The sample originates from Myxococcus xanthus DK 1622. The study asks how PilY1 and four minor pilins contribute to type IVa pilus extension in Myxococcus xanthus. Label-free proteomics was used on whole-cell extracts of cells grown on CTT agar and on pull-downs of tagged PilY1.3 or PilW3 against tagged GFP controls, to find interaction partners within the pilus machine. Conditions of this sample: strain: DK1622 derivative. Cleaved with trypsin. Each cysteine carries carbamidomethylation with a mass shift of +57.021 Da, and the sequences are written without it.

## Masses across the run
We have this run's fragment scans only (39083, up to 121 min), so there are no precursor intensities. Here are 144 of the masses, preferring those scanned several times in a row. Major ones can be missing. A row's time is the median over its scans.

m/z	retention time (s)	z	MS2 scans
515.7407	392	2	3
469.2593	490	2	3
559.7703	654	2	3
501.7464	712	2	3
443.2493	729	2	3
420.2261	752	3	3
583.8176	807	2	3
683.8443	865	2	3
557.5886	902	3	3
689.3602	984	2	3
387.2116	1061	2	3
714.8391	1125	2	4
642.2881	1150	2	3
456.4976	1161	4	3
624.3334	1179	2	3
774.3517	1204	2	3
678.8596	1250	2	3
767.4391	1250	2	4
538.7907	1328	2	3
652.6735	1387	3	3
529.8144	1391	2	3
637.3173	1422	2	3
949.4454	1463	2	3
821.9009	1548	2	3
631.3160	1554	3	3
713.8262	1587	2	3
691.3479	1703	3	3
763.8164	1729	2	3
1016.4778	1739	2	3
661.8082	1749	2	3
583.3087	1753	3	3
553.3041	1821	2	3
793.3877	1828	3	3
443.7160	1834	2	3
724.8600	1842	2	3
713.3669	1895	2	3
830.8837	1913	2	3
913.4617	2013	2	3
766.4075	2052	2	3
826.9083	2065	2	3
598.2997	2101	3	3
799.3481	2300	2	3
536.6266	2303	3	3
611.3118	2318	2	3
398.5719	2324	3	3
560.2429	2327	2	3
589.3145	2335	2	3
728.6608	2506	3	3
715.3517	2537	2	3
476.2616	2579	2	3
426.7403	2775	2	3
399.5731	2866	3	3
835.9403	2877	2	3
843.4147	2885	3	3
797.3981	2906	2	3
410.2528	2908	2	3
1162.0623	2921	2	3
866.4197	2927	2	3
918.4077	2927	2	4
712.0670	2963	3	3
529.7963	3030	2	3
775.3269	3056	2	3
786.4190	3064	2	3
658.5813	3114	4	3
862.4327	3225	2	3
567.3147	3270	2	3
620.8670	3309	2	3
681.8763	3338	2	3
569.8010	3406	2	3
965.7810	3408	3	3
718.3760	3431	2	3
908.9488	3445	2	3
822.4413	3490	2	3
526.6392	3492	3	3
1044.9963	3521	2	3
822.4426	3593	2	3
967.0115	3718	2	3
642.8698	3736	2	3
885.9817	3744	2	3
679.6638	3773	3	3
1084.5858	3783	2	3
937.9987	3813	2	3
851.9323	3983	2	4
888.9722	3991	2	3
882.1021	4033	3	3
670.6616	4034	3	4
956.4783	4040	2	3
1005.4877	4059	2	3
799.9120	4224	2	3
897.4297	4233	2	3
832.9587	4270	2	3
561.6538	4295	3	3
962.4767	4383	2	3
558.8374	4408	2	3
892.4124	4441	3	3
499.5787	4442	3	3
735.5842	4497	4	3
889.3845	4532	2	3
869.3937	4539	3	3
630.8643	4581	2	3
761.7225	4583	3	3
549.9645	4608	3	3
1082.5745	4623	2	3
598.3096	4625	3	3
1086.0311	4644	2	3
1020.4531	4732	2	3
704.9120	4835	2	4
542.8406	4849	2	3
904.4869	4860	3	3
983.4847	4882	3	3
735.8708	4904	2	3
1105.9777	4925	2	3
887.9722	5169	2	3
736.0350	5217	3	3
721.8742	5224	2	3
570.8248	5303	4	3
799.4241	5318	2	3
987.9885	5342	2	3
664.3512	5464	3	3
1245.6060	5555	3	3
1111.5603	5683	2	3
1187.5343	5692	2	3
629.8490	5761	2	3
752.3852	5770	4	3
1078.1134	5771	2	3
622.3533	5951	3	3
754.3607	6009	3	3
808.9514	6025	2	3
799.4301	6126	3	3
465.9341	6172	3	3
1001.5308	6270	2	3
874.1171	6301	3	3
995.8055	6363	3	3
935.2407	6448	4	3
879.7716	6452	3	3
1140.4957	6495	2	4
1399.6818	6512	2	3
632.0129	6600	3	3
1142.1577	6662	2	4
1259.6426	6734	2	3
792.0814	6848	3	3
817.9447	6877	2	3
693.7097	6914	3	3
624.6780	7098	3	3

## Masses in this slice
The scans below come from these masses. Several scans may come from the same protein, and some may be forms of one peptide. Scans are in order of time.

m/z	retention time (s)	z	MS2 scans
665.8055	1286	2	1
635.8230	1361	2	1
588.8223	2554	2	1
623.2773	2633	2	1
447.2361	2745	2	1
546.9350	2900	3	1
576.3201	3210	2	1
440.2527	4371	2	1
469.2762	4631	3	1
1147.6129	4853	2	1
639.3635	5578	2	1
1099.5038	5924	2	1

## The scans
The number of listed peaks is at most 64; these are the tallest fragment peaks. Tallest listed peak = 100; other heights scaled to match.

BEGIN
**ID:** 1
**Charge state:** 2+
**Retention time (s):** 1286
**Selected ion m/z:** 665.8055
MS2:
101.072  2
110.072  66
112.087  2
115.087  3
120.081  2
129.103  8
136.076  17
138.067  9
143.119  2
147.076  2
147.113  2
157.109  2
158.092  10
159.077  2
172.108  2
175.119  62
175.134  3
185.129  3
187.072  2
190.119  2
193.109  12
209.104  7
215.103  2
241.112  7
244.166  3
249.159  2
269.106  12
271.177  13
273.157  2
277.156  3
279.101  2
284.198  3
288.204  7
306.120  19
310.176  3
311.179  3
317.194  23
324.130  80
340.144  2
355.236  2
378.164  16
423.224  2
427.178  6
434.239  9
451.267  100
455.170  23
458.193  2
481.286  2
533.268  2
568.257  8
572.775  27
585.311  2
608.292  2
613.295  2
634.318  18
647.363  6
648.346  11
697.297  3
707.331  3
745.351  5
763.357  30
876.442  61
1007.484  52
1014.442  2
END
Proposed peptides:
* DAHMLETTDAAR | very high, 99%
Source protein: Lipid/polyisoprenoid-binding YceI-like domain-containing protein (MXAN_7382, Q1CVT4)
Peaks accounted for:
175.119,y1+ +R
317.194,y3+ +AA
533.268,y5+ +TD
634.318,y6+ +T
763.357,y7+ +E
876.442,y8+ +L
1007.484,y9+ +M
572.775,y10++ +H
608.292,y11++ +A
187.072,b2+ +DA
324.130,b3+ +H
455.170,b4+ +M
568.257,b5+ +L
697.297,b6+ +E
157.109,y1-H2O+
158.092,y1-NH3+
745.351,y7-H2O+
306.120,b3-H2O+
340.144,b6-H2O++
159.077,a2+
427.178,a4+
209.104,AH internal
241.112,HM-CO internal
269.106,HM internal
110.072,Imm-H
112.087,Imm-R-NH3

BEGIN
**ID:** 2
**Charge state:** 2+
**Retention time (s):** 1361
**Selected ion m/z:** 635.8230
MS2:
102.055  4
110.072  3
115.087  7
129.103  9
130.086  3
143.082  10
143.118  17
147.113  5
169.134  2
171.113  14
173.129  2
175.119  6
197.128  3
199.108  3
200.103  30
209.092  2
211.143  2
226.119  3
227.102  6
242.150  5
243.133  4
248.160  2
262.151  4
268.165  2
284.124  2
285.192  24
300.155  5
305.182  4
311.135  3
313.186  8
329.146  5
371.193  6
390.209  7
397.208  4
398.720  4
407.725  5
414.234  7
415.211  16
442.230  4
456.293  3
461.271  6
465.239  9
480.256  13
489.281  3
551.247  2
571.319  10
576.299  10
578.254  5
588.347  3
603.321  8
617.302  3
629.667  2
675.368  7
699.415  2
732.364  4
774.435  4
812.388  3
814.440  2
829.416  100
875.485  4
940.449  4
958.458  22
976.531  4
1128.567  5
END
Proposed peptides:
* AAGLEPENVQSR | very high, 99%
Source protein: Alpha-2-macroglobulin (MXAN_2974, Q1D840)
Peaks accounted for:
175.119,y1+ +R
262.151,y2+ +S
390.209,y3+ +Q
489.281,y4+ +V
603.321,y5+ +N
732.364,y6+ +E
829.416,y7+ +P
415.211,y7++
958.458,y8+ +E
1128.567,y10+ +GL
143.082,b2+ +AA
200.103,b3+ +G
313.186,b4+ +L
442.230,b5+ +E
812.388,y7-NH3+
940.449,y8-H2O+
115.087,a2+
285.192,a4+
414.234,a5+
143.118,GL-CO internal
171.113,GL internal
199.108,EP-CO internal
209.092,EP-H2O internal
227.102,EP internal
242.150,AGL internal
243.133,LE internal
300.155,GLE internal
371.193,AGLE internal
397.208,GLEP internal
102.055,Imm-E

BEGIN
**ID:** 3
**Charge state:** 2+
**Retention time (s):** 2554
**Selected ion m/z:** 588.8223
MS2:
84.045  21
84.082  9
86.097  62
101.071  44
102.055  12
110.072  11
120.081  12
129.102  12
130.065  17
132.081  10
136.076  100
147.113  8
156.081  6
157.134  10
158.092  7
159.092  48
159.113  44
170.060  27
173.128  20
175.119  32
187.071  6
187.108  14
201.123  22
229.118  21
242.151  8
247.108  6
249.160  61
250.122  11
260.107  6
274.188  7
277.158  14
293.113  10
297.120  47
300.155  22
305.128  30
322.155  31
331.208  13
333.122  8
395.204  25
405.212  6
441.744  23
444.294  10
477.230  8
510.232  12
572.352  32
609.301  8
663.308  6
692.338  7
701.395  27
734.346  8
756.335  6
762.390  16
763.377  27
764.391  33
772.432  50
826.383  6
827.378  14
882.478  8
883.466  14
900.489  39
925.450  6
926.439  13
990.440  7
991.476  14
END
Proposed peptides:
* YLQAEGALGVR | very high, 99%
Source protein: Alpha-2-macroglobulin (MXAN_2974, Q1D840)
Peaks accounted for:
175.119,y1+ +R
274.188,y2+ +V
331.208,y3+ +G
444.294,y4+ +L
572.352,y6+ +GA
701.395,y7+ +E
772.432,y8+ +A
900.489,y9+ +Q
277.158,b2+ +YL
405.212,b3+ +Q
158.092,y1-NH3+
882.478,y9-H2O+
883.466,y9-NH3+
441.744,y9-H2O++
249.160,a2+
242.151,GAL internal
84.045,Imm-E-H2O
86.097,Imm-L/I
101.071,Imm-Q
102.055,Imm-E
136.076,Imm-Y

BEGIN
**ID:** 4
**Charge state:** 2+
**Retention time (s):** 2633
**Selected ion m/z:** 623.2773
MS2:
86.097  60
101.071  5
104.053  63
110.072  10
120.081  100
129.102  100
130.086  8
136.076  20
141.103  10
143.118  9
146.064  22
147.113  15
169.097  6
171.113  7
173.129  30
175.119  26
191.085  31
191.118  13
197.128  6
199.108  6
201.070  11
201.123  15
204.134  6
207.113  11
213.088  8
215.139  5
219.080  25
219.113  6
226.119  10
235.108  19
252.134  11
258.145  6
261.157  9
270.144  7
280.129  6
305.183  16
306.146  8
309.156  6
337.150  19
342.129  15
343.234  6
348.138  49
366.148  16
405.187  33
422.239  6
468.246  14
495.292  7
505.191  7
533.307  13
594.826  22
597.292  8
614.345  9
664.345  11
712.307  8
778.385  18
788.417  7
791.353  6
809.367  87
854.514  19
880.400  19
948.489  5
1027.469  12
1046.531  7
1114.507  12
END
Proposed peptides:
* MSFAPDEYTGK | very high, 99%
Source protein: Alpha-2-macroglobulin (MXAN_2974, Q1D840)
Peaks accounted for:
147.113,y1+ +K
204.134,y2+ +G
305.183,y3+ +T
468.246,y4+ +Y
597.292,y5+ +E
712.307,y6+ +D
809.367,y7+ +P
405.187,y7++
880.400,y8+ +A
1027.469,y9+ +F
1114.507,y10+ +S
219.080,b2+ +MS
366.148,b3+ +F
129.102,y1-H2O+
130.086,y1-NH3+
791.353,y7-H2O+
201.070,b2-H2O+
348.138,b3-H2O+
191.085,a2+
141.103,AP-CO internal
169.097,AP internal
191.118,FA-CO internal
207.113,SF-CO internal
213.088,PD internal
219.113,FA internal
235.108,SF internal
306.146,SFA internal
342.129,PDE internal
505.191,PDEY internal
104.053,Imm-M
120.081,Imm-F
136.076,Imm-Y

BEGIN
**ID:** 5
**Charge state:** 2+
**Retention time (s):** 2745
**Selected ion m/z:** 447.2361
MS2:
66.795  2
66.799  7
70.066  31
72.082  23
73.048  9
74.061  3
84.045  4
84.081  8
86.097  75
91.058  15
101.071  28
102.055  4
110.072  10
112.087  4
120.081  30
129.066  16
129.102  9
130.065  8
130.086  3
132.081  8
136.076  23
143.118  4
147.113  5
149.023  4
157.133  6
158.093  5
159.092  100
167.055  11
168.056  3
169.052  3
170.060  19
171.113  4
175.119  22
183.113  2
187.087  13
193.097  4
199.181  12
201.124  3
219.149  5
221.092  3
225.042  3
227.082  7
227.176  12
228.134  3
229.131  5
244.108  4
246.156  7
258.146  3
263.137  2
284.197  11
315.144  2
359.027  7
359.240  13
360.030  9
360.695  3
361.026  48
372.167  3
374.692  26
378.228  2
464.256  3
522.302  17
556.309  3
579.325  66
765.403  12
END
Proposed peptides:
* GAWGYLAR | very high, 99%
Source protein: Alpha-2-macroglobulin (MXAN_2974, Q1D840)
Peaks accounted for:
175.119,y1+ +R
246.156,y2+ +A
359.240,y3+ +L
522.302,y4+ +Y
579.325,y5+ +G
765.403,y6+ +W
129.066,b2+ +GA
315.144,b3+ +W
372.167,b4+ +G
158.093,y1-NH3+
229.131,y2-NH3+
374.692,y6-NH3++
101.071,a2+
193.097,GY-CO internal
221.092,GY internal
244.108,WG internal
86.097,Imm-L/I
112.087,Imm-R-NH3
136.076,Imm-Y
159.092,Imm-W

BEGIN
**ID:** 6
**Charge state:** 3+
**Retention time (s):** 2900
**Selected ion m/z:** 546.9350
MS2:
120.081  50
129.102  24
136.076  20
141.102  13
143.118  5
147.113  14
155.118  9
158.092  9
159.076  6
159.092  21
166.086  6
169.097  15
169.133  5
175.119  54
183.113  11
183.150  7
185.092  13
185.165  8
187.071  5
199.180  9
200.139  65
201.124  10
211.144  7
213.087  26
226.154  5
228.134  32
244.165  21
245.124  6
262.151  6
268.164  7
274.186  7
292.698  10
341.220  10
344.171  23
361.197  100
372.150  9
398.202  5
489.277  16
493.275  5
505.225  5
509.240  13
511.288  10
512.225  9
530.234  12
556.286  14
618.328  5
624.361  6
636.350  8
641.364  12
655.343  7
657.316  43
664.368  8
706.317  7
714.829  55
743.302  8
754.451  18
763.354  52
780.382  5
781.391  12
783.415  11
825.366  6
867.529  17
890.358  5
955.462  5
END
Proposed peptides:
* LPDSDRGDFFQVSR | very high, 99%
Source protein: Alpha-2-macroglobulin (MXAN_2974, Q1D840)
Peaks accounted for:
175.119,y1+ +R
262.151,y2+ +S
489.277,y4+ +QV
636.350,y5+ +F
783.415,y6+ +F
955.462,y8+ +GD
556.286,y9++ +R
657.316,y11++ +SD
714.829,y12++ +D
763.354,y13++ +P
509.240,y13+++
211.144,b2+ +LP
158.092,y1-NH3+
245.124,y2-NH3+
706.317,y12-NH3++
183.150,a2+
120.081,Imm-F

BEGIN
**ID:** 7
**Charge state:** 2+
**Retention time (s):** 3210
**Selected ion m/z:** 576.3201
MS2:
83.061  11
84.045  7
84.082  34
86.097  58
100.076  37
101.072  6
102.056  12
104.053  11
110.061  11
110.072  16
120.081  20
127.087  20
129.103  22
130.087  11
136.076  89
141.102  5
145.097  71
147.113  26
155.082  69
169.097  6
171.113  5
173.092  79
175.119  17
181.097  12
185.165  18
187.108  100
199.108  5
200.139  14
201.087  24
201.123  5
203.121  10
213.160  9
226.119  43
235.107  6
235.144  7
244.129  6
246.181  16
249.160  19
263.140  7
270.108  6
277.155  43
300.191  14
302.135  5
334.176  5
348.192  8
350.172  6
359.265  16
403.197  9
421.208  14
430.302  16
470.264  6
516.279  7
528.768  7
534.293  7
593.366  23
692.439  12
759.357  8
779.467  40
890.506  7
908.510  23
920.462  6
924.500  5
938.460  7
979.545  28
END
Proposed peptides:
* ATAESVYALVK | very high, 99%
Source protein: Alpha-2-macroglobulin (MXAN_2974, Q1D840)
Peaks accounted for:
147.113,y1+ +K
246.181,y2+ +V
359.265,y3+ +L
430.302,y4+ +A
593.366,y5+ +Y
692.439,y6+ +V
779.467,y7+ +S
908.510,y8+ +E
979.545,y9+ +A
173.092,b2+ +AT
244.129,b3+ +A
129.103,y1-H2O+
130.087,y1-NH3+
890.506,y8-H2O+
155.082,b2-H2O+
226.119,b3-H2O+
145.097,a2+
169.097,SV-H2O internal
185.165,LV-CO internal
187.108,SV internal
201.087,AE internal
213.160,LV internal
235.107,YA internal
235.144,VY-CO internal
263.140,VY internal
302.135,TAE internal
334.176,VYA internal
348.192,YAL internal
350.172,SVY internal
421.208,SVYA internal
84.045,Imm-E-H2O
84.082,Imm-K-NH3
86.097,Imm-L/I
102.056,Imm-E
136.076,Imm-Y

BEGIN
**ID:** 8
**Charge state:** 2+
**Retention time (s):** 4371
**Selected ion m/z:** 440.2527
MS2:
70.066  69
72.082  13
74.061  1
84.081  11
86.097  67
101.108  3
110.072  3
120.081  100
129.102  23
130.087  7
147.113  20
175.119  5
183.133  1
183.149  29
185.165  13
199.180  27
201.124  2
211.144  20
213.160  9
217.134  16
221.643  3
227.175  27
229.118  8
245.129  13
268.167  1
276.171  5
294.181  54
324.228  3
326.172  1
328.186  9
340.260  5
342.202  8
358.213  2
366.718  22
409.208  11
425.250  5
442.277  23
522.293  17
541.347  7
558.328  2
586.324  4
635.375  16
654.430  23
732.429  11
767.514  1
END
Proposed peptides:
* FPIIDFK | very high, 99%
Source protein: Lipid/polyisoprenoid-binding YceI-like domain-containing protein (MXAN_7382, Q1CVT4)
Peaks accounted for:
147.113,y1+ +K
294.181,y2+ +F
409.208,y3+ +D
522.293,y4+ +I
635.375,y5+ +I
732.429,y6+ +P
366.718,y6++
245.129,b2+ +FP
358.213,b3+ +I
586.324,b5+ +ID
129.102,y1-H2O+
130.087,y1-NH3+
276.171,y2-H2O+
217.134,a2+
558.328,a5+
183.149,PI-CO internal
201.124,ID-CO internal
211.144,PI internal
229.118,ID internal
324.228,PII internal
342.202,IID internal
70.066,Imm-P
84.081,Imm-K-NH3
86.097,Imm-L/I
101.108,Imm-K
120.081,Imm-F
Likely co-fragmented peptide: LLLVPGLR (2+), giving y1+ 175.119, b2+ 227.175, b3+ 340.260, y4+ 442.277, y5+ 541.347, y6+ 654.430, y7+ 767.514

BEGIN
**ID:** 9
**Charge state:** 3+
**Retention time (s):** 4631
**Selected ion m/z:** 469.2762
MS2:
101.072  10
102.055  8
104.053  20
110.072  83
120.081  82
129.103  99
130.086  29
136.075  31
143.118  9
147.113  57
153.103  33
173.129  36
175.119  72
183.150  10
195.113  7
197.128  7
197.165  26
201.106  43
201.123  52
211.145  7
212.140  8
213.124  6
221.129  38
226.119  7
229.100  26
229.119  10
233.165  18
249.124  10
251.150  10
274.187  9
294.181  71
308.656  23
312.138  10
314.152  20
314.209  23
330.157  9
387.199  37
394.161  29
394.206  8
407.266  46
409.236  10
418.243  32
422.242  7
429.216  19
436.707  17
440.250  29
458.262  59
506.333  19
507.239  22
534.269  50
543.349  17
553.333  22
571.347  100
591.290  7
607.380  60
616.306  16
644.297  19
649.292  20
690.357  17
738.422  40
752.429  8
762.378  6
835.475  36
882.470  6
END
Proposed peptides:
* KTVEIPMTVLFK | very high, 99%
Source protein: Lipid/polyisoprenoid-binding YceI-like domain-containing protein (MXAN_7382, Q1CVT4)
Peaks accounted for:
147.113,y1+ +K
294.181,y2+ +F
407.266,y3+ +L
506.333,y4+ +V
607.380,y5+ +T
738.422,y6+ +M
835.475,y7+ +P
418.243,y7++
458.262,b4+
571.347,b5+ +I
129.103,y1-H2O+
130.086,y1-NH3+
409.236,y7-H2O++
212.140,b2-H2O+
213.124,b2-NH3+
440.250,b4-H2O+
553.333,b5-H2O+
882.470,b8-H2O+
543.349,a5+
173.129,TV-CO internal
183.150,IP-CO internal
201.106,PM-CO internal
201.123,TV internal
211.145,IP internal
229.100,PM internal
229.119,VE internal
314.209,TVL internal
429.216,PMTV internal
102.055,Imm-E
104.053,Imm-M
120.081,Imm-F

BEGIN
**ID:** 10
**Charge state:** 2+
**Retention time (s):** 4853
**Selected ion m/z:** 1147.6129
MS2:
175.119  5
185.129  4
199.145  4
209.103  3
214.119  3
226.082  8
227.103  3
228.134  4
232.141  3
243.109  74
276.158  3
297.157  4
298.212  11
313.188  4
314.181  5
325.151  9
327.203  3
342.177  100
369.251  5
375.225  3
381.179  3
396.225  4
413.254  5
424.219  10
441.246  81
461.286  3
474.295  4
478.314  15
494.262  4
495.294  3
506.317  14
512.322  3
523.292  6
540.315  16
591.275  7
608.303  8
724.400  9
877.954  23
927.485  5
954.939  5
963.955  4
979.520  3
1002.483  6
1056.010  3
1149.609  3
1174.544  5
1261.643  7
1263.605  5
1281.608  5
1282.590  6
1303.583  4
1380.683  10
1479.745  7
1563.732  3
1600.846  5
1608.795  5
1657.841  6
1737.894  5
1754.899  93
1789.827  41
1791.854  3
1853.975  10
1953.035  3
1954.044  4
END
Proposed peptides:
* NQVVVPGPELNPATMSSVVVEK | very high, 99%
Source protein: Alpha-2-macroglobulin (MXAN_2974, Q1D840)
Peaks accounted for:
276.158,y2+ +EK
375.225,y3+ +V
474.295,y4+ +V
979.520,y9+
1261.643,y12+ +NPA
1600.846,y15+ +PEL
1657.841,y16+ +G
1754.899,y17+ +P
877.954,y17++
1853.975,y18+ +V
927.485,y18++
1953.035,y19+ +V
243.109,b2+ +NQ
342.177,b3+ +V
441.246,b4+ +V
540.315,b5+ +V
1737.894,y17-NH3+
226.082,b2-NH3+
325.151,b3-NH3+
424.219,b4-NH3+
523.292,b5-NH3+
314.181,a3+
413.254,a4+
512.322,a5+
199.145,VV internal
227.103,PE internal
228.134,QV internal
298.212,VVV internal
327.203,QVV internal
381.179,PGPE internal
396.225,LNPA internal
494.262,PGPEL internal
608.303,PGPELN internal
1954.044,y19+ M+1

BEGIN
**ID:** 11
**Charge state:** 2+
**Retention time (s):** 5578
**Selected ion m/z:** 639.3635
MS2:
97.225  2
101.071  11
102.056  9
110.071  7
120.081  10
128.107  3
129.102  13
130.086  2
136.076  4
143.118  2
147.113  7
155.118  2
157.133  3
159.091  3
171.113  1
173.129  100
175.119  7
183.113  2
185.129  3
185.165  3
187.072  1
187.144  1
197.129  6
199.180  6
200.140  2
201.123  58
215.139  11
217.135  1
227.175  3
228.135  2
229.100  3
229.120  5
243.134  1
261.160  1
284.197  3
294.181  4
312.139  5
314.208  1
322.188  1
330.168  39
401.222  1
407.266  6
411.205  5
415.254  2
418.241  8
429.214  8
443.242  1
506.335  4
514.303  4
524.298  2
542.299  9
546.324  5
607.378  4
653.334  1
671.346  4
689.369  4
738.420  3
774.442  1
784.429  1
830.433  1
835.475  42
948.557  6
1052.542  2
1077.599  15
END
Compared with scan 9, the neutral mass is about 128.09 Da lighter. Recurring here: that scan's y1+, y2+, y3+, y4+, y5+, y6+, y7+ and y7++. Shifted by that mass: that scan's b4+ to 330.168 (b3+ here).
Proposed peptides:
* TVEIPMTVLFK | very high, 99%
Source protein: Lipid/polyisoprenoid-binding YceI-like domain-containing protein (MXAN_7382, Q1CVT4)
Peaks accounted for:
147.113,y1+ +K
294.181,y2+ +F
407.266,y3+ +L
506.335,y4+ +V
607.378,y5+ +T
738.420,y6+ +M
835.475,y7+ +P
418.241,y7++
948.557,y8+ +I
1077.599,y9+ +E
201.123,b2+ +TV
330.168,b3+ +E
671.346,b6+ +IPM
129.102,y1-H2O+
130.086,y1-NH3+
183.113,b2-H2O+
653.334,b6-H2O+
173.129,a2+
215.139,EI-CO internal
229.100,PM internal
229.120,VE internal
243.134,EI internal
261.160,LF internal
314.208,TVL internal
429.214,PMTV internal
542.299,PMTVL internal
689.369,PMTVLF internal
102.056,Imm-E
120.081,Imm-F

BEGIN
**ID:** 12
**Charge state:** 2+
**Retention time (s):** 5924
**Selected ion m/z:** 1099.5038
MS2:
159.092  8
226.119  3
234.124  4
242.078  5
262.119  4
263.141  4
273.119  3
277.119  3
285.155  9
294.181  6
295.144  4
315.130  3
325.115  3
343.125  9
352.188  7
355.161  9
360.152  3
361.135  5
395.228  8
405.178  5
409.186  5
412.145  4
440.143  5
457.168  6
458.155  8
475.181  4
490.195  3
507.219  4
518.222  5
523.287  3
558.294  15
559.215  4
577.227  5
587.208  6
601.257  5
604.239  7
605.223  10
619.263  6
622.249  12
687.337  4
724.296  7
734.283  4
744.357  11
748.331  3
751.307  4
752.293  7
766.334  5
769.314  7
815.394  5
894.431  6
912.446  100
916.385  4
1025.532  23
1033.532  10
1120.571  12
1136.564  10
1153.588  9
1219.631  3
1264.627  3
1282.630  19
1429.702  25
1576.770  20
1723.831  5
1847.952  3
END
Proposed peptides:
* DSGTNFFFEQLPAGEYTFK | very high, 99%
Source protein: Alpha-2-macroglobulin (MXAN_2974, Q1D840)
Peaks accounted for:
294.181,y2+ +FK
395.228,y3+ +T
558.294,y4+ +Y
687.337,y5+ +E
744.357,y6+ +G
815.394,y7+ +A
912.446,y8+ +P
1025.532,y9+ +L
1153.588,y10+ +Q
1282.630,y11+ +E
1429.702,y12+ +F
1576.770,y13+ +F
1723.831,y14+ +F
361.135,b4+
475.181,b5+ +N
622.249,b6+ +F
769.314,b7+ +F
916.385,b8+ +F
894.431,y8-H2O+
1136.564,y10-NH3+
1264.627,y11-H2O+
242.078,b3-H2O+
343.125,b4-H2O+
457.168,b5-H2O+
458.155,b5-NH3+
604.239,b6-H2O+
605.223,b6-NH3+
751.307,b7-H2O+
752.293,b7-NH3+
226.119,PAG internal
234.124,NF-CO internal
262.119,NF internal
273.119,GTN internal
277.119,FE internal
295.144,FF internal
355.161,PAGE internal
360.152,SGTN internal
405.178,FEQ internal
409.186,NFF internal
518.222,PAGEY internal
Likely co-fragmented peptide: VGQVTDFDKLSLEVWTDGSVSPQDAVAYAAK (3+), giving b3+ 285.155, y5+ 523.287, y10+ 1033.532, y11+ 1120.571, y12+ 1219.631

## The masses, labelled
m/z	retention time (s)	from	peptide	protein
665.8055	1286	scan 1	DAHMLETTDAAR	Lipid/polyisoprenoid-binding YceI-like domain-containing protein (Q1CVT4)
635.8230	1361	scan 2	AAGLEPENVQSR	Alpha-2-macroglobulin (Q1D840)
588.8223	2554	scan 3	YLQAEGALGVR	Alpha-2-macroglobulin (Q1D840)
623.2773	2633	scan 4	MSFAPDEYTGK	Alpha-2-macroglobulin (Q1D840)
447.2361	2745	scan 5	GAWGYLAR	Alpha-2-macroglobulin (Q1D840)
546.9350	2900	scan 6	LPDSDRGDFFQVSR	Alpha-2-macroglobulin (Q1D840)
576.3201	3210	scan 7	ATAESVYALVK	Alpha-2-macroglobulin (Q1D840)
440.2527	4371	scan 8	FPIIDFK	Lipid/polyisoprenoid-binding YceI-like domain-containing protein (Q1CVT4)
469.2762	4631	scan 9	KTVEIPMTVLFK	Lipid/polyisoprenoid-binding YceI-like domain-containing protein (Q1CVT4)
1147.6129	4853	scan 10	NQVVVPGPELNPATMSSVVVEK	Alpha-2-macroglobulin (Q1D840)
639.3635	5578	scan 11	TVEIPMTVLFK	Lipid/polyisoprenoid-binding YceI-like domain-containing protein (Q1CVT4)
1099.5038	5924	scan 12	DSGTNFFFEQLPAGEYTFK	Alpha-2-macroglobulin (Q1D840)

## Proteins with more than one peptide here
- Scans 1, 8, 9 and 11: 4 peptides of Lipid/polyisoprenoid-binding YceI-like domain-containing protein (MXAN_7382, Q1CVT4). These scans cover residues 85-103 and 134-145 of its 192 residues.
- Scans 2, 3, 4, 5, 6, 7, 10 and 12: 8 peptides of Alpha-2-macroglobulin (MXAN_2974, Q1D840). These scans cover residues 1609-1616, 1772-1793, 1807-1817, 1819-1840, 1859-1872, 1923-1934 and 1949-1967 of its 2008 residues.